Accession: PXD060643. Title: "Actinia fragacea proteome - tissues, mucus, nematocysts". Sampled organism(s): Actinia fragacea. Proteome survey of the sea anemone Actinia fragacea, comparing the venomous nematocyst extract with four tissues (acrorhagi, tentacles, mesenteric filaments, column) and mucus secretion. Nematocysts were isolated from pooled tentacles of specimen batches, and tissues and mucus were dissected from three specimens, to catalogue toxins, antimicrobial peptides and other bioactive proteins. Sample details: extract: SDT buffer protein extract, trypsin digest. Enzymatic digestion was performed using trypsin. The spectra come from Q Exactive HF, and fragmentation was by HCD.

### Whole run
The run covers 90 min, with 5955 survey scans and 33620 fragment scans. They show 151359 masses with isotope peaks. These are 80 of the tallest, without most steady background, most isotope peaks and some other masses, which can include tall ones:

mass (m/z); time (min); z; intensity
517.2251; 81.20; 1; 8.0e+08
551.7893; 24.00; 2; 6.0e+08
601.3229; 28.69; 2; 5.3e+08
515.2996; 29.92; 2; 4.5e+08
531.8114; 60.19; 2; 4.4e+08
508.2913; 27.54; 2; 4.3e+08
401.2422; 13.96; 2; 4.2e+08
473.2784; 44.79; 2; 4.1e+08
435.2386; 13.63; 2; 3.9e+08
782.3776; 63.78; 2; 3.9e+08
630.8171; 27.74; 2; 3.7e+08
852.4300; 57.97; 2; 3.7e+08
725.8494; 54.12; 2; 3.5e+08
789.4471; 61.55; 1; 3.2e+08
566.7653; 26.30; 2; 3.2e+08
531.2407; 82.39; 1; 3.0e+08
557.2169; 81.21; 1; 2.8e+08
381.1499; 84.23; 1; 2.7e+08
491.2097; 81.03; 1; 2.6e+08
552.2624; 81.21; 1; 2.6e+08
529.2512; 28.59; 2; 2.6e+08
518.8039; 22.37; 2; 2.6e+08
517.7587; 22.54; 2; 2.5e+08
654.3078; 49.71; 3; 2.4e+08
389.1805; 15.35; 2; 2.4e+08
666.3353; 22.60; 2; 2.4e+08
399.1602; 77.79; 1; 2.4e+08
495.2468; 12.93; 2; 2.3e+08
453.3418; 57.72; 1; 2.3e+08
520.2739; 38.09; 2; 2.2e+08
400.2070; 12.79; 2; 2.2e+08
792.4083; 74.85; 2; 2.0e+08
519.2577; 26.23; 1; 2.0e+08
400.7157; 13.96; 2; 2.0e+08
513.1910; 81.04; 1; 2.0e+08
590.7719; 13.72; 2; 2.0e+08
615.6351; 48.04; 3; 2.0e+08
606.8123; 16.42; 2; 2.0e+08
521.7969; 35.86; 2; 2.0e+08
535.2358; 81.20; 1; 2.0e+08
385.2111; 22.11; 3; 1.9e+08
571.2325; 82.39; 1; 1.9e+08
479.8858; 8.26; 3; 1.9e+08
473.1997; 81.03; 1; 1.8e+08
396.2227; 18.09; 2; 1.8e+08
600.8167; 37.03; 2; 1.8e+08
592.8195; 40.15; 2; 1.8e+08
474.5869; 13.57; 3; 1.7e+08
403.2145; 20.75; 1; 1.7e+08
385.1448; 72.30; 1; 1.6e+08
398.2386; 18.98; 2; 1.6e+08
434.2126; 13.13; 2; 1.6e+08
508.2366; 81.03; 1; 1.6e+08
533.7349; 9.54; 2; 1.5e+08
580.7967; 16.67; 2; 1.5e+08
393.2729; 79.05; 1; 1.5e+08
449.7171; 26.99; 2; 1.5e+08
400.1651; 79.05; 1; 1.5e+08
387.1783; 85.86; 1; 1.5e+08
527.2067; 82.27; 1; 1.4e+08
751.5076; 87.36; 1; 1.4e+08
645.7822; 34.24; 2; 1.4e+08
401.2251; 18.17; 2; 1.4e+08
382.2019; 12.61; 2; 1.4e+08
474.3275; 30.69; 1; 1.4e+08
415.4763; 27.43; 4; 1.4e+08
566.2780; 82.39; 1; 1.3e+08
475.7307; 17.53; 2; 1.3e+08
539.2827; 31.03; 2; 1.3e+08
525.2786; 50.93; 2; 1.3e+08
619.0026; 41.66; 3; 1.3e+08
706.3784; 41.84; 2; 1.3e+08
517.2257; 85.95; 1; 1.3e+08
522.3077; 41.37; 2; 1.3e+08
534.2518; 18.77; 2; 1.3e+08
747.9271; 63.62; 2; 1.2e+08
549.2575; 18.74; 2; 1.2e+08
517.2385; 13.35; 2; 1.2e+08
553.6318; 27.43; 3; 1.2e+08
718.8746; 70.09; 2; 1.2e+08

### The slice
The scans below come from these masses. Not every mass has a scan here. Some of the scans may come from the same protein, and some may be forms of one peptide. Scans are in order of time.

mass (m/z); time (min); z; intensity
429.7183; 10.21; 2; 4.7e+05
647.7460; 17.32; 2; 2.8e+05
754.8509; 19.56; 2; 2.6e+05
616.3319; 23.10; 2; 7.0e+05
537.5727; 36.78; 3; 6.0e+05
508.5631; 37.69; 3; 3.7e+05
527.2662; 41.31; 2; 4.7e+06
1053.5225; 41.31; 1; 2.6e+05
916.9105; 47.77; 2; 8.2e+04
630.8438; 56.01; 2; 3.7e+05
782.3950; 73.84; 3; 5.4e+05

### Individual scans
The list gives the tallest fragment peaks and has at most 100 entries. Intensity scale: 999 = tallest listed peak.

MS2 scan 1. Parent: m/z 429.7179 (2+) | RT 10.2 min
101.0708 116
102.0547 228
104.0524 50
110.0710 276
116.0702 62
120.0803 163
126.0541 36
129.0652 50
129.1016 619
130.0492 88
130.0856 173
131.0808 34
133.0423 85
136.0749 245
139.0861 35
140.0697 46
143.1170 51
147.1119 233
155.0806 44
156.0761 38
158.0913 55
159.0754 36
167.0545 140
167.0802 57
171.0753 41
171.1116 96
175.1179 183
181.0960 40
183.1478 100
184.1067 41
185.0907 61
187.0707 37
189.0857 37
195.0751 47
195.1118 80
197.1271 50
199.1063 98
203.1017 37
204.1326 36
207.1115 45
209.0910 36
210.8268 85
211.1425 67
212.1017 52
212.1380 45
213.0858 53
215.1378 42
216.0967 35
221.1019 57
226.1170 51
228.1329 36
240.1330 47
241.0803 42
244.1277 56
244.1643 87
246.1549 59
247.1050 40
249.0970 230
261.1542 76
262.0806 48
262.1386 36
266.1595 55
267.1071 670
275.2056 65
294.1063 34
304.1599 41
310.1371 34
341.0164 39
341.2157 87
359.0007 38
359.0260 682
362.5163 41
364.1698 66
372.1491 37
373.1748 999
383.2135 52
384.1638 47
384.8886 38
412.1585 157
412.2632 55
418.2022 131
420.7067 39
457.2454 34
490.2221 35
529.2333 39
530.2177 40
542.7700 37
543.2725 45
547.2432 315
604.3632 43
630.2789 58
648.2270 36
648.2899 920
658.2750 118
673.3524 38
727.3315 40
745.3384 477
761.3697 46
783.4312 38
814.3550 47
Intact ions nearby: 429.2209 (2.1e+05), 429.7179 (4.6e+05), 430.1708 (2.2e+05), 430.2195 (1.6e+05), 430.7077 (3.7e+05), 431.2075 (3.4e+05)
Leading candidate: LPTENER (probable)
Peak assignments: 102.0547: immonium E, 158.0913: y1-17, 175.1179: y1, 183.1478: a2, 211.1425: b2, 304.1599: y2, 364.1698: y6-18(2+), 373.1748: y6(2+), 418.2022: y3, 420.7067: prec-18(2+), 529.2333: y4-18, 530.2177: y4-17, 547.2432: y4, 630.2789: y5-18, 648.2899: y5, 727.3315: y6-18, 745.3384: y6

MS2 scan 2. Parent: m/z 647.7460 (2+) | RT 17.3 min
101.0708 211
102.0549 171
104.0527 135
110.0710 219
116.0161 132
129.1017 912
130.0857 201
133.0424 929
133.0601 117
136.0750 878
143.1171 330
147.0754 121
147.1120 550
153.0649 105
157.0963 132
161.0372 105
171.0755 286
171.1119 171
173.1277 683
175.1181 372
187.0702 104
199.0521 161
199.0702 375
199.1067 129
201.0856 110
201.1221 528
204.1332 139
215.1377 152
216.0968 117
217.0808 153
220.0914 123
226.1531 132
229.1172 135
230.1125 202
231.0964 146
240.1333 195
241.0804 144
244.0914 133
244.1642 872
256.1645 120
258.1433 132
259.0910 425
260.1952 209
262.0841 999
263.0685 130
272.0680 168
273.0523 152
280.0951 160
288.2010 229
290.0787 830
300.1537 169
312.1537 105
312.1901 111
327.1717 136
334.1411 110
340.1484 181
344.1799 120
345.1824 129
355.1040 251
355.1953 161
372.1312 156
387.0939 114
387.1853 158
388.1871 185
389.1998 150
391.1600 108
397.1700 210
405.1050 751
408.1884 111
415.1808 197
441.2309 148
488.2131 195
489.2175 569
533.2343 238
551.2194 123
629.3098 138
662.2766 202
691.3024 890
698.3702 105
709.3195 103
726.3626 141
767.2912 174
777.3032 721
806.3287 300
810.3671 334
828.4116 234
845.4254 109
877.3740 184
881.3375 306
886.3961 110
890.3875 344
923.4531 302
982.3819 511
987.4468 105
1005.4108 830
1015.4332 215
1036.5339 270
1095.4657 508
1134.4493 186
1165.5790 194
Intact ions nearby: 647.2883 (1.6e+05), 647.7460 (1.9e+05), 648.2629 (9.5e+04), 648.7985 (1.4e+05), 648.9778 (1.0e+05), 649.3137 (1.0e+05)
Leading candidate: C(cam)EDIDEC(cam)EPK (confident)
Peak assignments: 102.0549: immonium E, 129.1017: y1-18, 130.0857: y1-17, 133.0424: a1, 147.1120: y1, 226.1531: y2-18, 244.1642: y2, 262.0841: a2, 272.0680: b2-18, 290.0787: b2, 355.1953: y3-18, 387.0939: b3-18, 405.1050: b3, 533.2343: y4, 662.2766: y5, 777.3032: y6, 890.3875: y7, 1005.4108: y8, 1134.4493: y9

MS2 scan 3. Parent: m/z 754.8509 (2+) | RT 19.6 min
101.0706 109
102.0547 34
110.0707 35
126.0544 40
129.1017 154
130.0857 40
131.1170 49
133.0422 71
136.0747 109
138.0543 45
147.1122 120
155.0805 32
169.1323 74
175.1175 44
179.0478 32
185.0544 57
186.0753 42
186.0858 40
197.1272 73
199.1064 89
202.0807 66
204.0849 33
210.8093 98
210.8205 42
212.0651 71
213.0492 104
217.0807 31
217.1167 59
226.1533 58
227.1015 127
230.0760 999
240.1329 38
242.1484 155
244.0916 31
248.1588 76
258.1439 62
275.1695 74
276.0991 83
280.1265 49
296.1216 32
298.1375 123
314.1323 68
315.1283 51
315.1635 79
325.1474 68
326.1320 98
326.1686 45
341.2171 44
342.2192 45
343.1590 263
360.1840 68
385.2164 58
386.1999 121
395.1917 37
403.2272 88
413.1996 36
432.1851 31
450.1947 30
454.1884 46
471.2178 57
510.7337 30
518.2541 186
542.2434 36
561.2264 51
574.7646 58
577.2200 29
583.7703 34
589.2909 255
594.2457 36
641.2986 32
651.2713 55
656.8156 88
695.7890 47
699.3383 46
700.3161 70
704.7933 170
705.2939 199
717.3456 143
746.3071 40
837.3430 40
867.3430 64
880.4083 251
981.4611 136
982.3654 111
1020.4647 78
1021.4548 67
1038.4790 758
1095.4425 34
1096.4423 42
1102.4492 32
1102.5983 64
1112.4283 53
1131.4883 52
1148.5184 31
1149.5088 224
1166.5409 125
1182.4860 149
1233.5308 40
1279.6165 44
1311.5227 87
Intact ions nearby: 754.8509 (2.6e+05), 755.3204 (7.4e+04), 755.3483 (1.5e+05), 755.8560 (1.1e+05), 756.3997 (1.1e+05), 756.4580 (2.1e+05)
Leading candidate: DNLQGTYQADQQK (confident)
Peak assignments: 101.0706: immonium Q, 129.1017: y1-18, 130.0857: y1-17, 136.0747: immonium Y, 147.1122: y1, 186.0858: int. QG, 202.0807: a2, 212.0651: b2-18, 213.0492: b2-17, 230.0760: b2, 242.1484: int. LQ, 244.0916: int. DQ, 258.1439: y2-17, 275.1695: y2, 315.1283: int. QAD, 315.1635: a3, 325.1474: b3-18, 326.1320: b3-17, 343.1590: b3, 385.2164: y3-18, 386.1999: y3-17, 403.2272: y3, 450.1947: int. QGTY, 454.1884: b4-17, 471.2178: b4, 510.7337: y9-18(2+), 518.2541: y4, 574.7646: y10-18(2+), 583.7703: y10(2+), 589.2909: y5, 699.3383: y6-18, 700.3161: y6-17, 717.3456: y6, 880.4083: y7, 981.4611: y8, 1020.4647: y9-18, 1021.4548: y9-17, 1038.4790: y9, 1148.5184: y10-18, 1149.5088: y10-17, 1166.5409: y10, 1279.6165: y11

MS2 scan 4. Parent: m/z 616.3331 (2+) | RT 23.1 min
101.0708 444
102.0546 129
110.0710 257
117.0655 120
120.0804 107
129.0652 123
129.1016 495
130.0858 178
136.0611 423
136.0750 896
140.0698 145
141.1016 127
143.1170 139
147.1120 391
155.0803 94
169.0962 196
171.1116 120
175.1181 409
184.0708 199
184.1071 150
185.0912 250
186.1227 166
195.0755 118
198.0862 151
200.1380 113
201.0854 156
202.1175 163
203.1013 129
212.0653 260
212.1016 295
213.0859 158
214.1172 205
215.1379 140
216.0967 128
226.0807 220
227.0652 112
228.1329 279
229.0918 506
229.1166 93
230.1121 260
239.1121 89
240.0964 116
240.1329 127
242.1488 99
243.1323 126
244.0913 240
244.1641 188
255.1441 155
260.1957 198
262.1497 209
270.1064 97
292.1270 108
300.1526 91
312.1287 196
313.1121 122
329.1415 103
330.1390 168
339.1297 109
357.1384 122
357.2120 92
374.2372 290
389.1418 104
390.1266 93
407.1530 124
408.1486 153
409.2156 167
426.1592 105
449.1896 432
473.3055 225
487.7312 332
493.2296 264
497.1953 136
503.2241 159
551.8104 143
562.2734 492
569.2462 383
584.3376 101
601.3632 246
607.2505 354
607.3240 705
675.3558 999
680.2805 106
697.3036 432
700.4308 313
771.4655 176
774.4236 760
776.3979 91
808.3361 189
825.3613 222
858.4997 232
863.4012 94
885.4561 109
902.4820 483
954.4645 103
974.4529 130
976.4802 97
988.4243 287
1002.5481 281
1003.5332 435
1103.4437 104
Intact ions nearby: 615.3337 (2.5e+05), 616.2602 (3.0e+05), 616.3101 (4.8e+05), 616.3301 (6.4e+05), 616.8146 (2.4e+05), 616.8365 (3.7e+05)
Leading candidate: QTGSSAVQVNLK (confident)
Peak assignments: 101.0708: a1, 129.1016: y1-18, 130.0858: y1-17, 147.1120: y1, 202.1175: a2, 212.1016: b2-18, 213.0859: b2-17, 230.1121: b2, 260.1957: y2, 270.1064: b3-17, 357.1384: b4-17, 357.2120: y3-17, 374.2372: y3, 473.3055: y4, 584.3376: y5-17, 601.3632: y5, 607.3240: prec-18(2+), 700.4308: y6, 771.4655: y7, 858.4997: y8, 954.4645: b10-18, 1002.5481: y10
Apparently also in the isolation window: NNTQVLINC(cam)R (2+, m/z 616.31): 175.1181: y1, 229.0918: b2, 330.1390: b3, 449.1896: y3, 562.2734: y4, 675.3558: y5, 774.4236: y6, 902.4820: y7, 1003.5332: y8

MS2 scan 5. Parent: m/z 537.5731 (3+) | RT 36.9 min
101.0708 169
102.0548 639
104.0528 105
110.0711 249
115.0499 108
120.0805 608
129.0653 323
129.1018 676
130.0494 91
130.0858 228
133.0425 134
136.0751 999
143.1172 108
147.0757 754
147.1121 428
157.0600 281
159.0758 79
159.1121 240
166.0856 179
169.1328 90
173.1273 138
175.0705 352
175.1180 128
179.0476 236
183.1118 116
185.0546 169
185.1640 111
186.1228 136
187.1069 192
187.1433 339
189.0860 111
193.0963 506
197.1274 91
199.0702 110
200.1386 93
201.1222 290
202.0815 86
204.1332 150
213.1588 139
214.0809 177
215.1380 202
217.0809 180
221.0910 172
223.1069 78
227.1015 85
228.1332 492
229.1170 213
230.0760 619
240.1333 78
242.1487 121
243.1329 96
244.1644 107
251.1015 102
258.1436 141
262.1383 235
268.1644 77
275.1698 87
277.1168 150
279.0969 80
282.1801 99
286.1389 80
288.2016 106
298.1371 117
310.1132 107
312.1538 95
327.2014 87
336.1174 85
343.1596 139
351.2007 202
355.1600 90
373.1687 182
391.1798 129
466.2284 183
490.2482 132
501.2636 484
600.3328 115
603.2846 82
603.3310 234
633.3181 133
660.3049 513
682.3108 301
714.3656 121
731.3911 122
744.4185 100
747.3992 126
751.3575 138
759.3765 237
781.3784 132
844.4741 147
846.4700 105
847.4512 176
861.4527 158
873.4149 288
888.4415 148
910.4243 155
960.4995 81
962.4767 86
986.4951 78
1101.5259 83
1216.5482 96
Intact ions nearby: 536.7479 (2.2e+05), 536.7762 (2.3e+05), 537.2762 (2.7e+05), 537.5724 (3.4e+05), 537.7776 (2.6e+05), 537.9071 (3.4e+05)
Leading candidate: SSGYDDLNVGHDFGK (confident)
Peak assignments: 110.0711: immonium H, 120.0805: immonium F, 129.1018: y1-18, 130.0858: y1-17, 136.0751: immonium Y, 147.0757: a2, 147.1121: y1, 157.0600: b2-18, 175.0705: b2, 186.1228: y2-18, 187.1069: y2-17, 204.1332: y2, 214.0809: b3-18, 310.1132: int. GHD, 327.2014: int. LNV, 336.1174: int. GYD, 343.1596: int. DLN, 351.2007: y3, 466.2284: y4, 603.2846: y5, 660.3049: y6, 759.3765: y7, 873.4149: y8, 986.4951: y9, 1101.5259: y10, 1216.5482: y11

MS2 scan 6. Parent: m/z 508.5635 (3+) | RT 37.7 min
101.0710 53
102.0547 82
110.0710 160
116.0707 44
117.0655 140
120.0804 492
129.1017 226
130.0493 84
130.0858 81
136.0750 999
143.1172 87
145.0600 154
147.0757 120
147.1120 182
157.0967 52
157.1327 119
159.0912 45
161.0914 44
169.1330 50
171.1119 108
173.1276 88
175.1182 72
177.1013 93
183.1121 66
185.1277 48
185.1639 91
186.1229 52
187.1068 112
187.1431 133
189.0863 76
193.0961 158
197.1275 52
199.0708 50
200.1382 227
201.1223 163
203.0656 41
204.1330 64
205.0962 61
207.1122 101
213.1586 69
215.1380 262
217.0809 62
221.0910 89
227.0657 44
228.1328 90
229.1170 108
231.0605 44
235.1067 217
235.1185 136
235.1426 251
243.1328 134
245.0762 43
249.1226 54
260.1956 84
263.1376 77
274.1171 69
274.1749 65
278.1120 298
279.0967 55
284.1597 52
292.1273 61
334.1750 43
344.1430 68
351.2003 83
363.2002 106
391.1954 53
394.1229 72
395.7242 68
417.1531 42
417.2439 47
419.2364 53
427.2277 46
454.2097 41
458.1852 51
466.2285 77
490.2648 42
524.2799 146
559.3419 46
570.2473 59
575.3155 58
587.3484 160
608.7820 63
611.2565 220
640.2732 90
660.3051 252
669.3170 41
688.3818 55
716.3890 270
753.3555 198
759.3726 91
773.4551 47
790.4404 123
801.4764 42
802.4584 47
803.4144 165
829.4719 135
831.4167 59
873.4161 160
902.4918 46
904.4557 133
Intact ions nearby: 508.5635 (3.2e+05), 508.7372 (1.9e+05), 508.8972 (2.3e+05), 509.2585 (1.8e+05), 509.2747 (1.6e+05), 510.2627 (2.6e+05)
Compared with scan 5, this peptide measures about 87.03 Da lighter. Recurring here: scan 5's y1, y2, y3, y4, y6, y7 and y8.
Leading candidate: SGYDDLNVGHDFGK (confident)
Peak assignments: 110.0710: immonium H, 117.0655: a2, 120.0804: immonium F, 129.1017: y1-18, 130.0858: y1-17, 136.0750: immonium Y, 145.0600: b2, 147.1120: y1, 186.1229: y2-18, 187.1068: y2-17, 204.1330: y2, 334.1750: y3-17, 344.1430: int. DDL, 351.2003: y3, 394.1229: int. YDD, 458.1852: int. DDLN, 466.2285: y4, 608.7820: y11(2+), 660.3051: y6, 759.3726: y7, 873.4161: y8

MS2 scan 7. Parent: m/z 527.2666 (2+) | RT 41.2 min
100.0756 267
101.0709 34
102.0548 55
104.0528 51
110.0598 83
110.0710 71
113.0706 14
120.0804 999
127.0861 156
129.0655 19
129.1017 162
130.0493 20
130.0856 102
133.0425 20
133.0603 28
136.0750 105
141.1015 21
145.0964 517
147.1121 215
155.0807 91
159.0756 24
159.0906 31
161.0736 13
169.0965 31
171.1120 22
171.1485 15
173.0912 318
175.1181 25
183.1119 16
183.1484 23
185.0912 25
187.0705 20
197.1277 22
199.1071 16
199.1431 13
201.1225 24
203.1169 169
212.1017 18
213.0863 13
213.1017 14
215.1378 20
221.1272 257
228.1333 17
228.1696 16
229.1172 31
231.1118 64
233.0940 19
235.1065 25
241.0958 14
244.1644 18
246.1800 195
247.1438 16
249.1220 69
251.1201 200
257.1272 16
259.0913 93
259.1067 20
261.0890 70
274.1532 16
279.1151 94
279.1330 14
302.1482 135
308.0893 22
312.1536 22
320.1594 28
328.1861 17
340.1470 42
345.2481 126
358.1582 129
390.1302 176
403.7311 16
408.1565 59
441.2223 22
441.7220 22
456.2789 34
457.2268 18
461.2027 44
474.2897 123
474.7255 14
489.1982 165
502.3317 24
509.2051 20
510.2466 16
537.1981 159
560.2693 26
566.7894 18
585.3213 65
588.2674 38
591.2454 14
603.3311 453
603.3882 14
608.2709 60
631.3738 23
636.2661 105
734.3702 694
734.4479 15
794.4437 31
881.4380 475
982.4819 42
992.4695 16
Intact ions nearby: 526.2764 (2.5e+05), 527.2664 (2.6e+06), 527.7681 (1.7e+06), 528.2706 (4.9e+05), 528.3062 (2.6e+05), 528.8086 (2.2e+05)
Leading candidate: ATFMEEVVK (confident)
Peak assignments: 102.0548: immonium E, 104.0528: immonium M, 120.0804: immonium F, 129.1017: y1-18, 130.0856: y1-17, 145.0964: a2, 147.1121: y1, 155.0807: b2-18, 171.1485: int. VV-28, 173.0912: b2, 199.1431: int. VV, 201.1225: int. EV-28, 221.1272: int. TF-28, 228.1696: y2-18, 229.1172: int. EV, 231.1118: int. TF-18, 233.0940: int. ME-28, 246.1800: y2, 249.1220: int. TF, 251.1201: int. FM-28, 259.0913: int. EE, 261.0890: int. ME, 279.1151: int. FM, 302.1482: b3-18, 320.1594: b3, 328.1861: int. EVV, 340.1470: int. EEV-18, 345.2481: y3, 358.1582: int. EEV, 390.1302: int. MEE, 408.1565: int. FME, 441.2223: y7(2+), 441.7220: y7(2+) isotope, 456.2789: y4-18, 457.2268: int. EEVV, 474.2897: y4, 489.1982: int. MEEV, 509.2051: int. TFME, 537.1981: int. FMEE, 585.3213: y5-18, 603.3311: y5, 734.3702: y6, 881.4380: y7, 982.4819: y8

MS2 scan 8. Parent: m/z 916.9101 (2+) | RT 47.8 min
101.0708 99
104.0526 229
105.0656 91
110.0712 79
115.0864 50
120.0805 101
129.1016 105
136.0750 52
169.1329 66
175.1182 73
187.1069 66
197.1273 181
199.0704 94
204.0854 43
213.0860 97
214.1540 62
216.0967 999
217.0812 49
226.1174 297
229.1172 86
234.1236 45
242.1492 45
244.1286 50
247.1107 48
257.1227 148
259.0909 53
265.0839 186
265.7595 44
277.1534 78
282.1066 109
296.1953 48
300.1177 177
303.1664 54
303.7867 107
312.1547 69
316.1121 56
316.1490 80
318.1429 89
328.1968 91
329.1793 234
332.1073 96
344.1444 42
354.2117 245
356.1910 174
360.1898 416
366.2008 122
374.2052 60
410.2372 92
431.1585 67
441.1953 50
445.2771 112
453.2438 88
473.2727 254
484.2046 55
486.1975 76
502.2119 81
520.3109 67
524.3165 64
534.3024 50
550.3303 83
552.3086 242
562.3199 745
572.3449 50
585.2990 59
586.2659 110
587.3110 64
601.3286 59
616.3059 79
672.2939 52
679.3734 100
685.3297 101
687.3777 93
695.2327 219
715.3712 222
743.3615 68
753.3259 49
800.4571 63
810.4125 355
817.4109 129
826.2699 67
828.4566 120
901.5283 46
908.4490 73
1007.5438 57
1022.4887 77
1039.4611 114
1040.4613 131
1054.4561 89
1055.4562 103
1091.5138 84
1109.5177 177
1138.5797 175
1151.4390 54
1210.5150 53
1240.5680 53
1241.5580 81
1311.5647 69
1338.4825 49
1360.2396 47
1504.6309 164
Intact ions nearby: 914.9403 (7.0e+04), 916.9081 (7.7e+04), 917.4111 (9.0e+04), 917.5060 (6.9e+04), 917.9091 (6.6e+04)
Leading candidate: SQIPQKPVEMPDSMMD (likely)
Peak assignments: 101.0708: immonium Q, 104.0526: immonium M, 199.0704: b2-17, 216.0967: b2, 265.0839: y2, 282.1066: int. PDS-18, 300.1177: int. PDS, 312.1547: b3-17, 329.1793: b3, 354.2117: int. PQK, 431.1585: int. MPDS, 550.3303: int. PQKPV, 679.3734: int. PQKPVE, 695.2327: y6, 826.2699: y7, 1007.5438: b9, 1138.5797: b10, 1151.4390: y10, 1504.6309: y13

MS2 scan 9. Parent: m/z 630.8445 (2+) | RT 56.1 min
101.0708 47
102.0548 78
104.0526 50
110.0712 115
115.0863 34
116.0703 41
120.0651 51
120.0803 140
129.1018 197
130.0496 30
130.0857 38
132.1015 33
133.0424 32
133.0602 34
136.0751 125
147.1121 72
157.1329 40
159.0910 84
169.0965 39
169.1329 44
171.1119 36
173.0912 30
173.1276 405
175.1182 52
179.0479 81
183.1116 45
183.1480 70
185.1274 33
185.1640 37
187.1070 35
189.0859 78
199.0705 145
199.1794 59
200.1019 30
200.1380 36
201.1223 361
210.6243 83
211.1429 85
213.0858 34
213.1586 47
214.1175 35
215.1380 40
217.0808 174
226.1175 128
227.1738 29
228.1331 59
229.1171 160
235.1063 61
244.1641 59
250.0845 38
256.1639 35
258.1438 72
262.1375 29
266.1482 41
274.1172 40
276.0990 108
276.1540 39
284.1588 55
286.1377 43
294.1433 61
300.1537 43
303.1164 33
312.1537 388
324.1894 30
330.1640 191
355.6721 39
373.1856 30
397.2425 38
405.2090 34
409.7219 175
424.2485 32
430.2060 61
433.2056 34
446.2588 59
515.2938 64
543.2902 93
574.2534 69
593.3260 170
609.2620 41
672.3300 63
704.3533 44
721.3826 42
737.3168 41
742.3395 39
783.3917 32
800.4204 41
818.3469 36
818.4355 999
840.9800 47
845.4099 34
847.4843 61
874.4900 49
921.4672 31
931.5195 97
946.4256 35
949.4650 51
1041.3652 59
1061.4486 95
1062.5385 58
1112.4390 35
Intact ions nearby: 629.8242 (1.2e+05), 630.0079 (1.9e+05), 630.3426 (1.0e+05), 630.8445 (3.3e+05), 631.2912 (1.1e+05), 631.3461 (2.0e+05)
Leading candidate: ESIIPQFGIEK (confident)
Peak assignments: 101.0708: immonium Q, 102.0548: a1, 120.0803: immonium F, 129.1018: y1-18, 130.0857: y1-17, 147.1121: y1, 189.0859: a2, 199.0705: b2-18, 217.0808: b2, 258.1438: y2-18, 276.1540: y2, 300.1537: int. GIE, 312.1537: b3-18, 330.1640: b3, 373.1856: int. PQF, 409.7219: y7(2+), 430.2060: int. PQFG, 446.2588: y4, 543.2902: int. PQFGI, 593.3260: y5, 672.3300: int. PQFGIE, 704.3533: y6-17, 721.3826: y6, 800.4204: y7-18, 818.4355: y7, 931.5195: y8

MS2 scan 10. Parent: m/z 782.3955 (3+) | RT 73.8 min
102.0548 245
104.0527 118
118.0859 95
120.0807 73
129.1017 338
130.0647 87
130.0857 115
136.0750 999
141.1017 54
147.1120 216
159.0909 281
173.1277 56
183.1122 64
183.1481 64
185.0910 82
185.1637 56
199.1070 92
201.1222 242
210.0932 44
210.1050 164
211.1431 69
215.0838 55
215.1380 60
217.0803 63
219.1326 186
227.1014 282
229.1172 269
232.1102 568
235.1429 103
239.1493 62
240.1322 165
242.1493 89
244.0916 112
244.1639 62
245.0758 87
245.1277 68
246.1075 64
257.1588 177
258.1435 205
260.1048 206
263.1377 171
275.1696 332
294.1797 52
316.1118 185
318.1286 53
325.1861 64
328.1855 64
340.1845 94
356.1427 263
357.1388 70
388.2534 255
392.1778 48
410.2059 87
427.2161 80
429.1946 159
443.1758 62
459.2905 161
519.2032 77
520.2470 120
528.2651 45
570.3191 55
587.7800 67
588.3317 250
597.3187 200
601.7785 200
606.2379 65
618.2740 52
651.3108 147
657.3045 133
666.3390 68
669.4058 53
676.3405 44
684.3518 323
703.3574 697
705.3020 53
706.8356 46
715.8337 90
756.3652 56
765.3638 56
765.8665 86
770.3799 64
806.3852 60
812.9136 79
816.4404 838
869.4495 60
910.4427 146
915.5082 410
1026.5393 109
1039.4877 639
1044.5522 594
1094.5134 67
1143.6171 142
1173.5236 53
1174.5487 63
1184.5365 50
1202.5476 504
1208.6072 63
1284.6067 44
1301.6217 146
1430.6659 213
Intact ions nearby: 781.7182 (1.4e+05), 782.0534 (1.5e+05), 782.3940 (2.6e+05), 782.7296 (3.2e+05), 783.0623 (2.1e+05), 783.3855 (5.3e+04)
Leading candidate: none found

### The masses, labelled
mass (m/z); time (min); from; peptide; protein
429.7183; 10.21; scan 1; LPTENER; Mucin-like protein (A0A6P8IQ32)
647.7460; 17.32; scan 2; C(cam)EDIDEC(cam)EPK; Mucin-like protein (A0A6P8IQ32)
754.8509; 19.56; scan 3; DNLQGTYQADQQK; Ubiquitin-associated protein 2-like isoform X1 (A0A6P8HP15)
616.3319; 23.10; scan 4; QTGSSAVQVNLK; Mucin-like protein (A0A6P8IQ32)
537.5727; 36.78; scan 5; SSGYDDLNVGHDFGK; Ubiquitin-associated protein 2-like isoform X1 (A0A6P8HP15)
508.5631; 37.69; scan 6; SGYDDLNVGHDFGK; Ubiquitin-associated protein 2-like isoform X1 (A0A6P8HP15)
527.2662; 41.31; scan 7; ATFMEEVVK; 4a-hydroxytetrahydrobiopterin dehydratase (A0A6P8H3V6)
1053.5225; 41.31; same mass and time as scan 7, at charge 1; ATFMEEVVK; 4a-hydroxytetrahydrobiopterin dehydratase (A0A6P8H3V6)
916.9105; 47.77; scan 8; SQIPQKPVEMPDSMMD (uncertain); Ubiquitin-associated protein 2-like isoform X1 (A0A6P8HP15), if the peptide is right
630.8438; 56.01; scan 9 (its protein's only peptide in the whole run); ESIIPQFGIEK; Hepatocyte growth factor-regulated tyrosine kinase substrate (A0A6P8ID85) (rests on one peptide)
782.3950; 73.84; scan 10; no label; -

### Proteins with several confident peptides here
- Scans 1, 2 and 4: 3 peptides of Mucin-like protein (LOC116303581, A0A6P8IQ32, Actinia tenebrosa). These scans cover residues 1359-1370, 1870-1879 and 1971-1977 of its 2259 residues.
- Scans 3, 5 and 6: 3 peptides of Ubiquitin-associated protein 2-like isoform X1 (LOC116294621, A0A6P8HP15, Actinia tenebrosa). These scans cover residues 750-762 and 856-870 of its 1006 residues. Scan 8 may belong here too.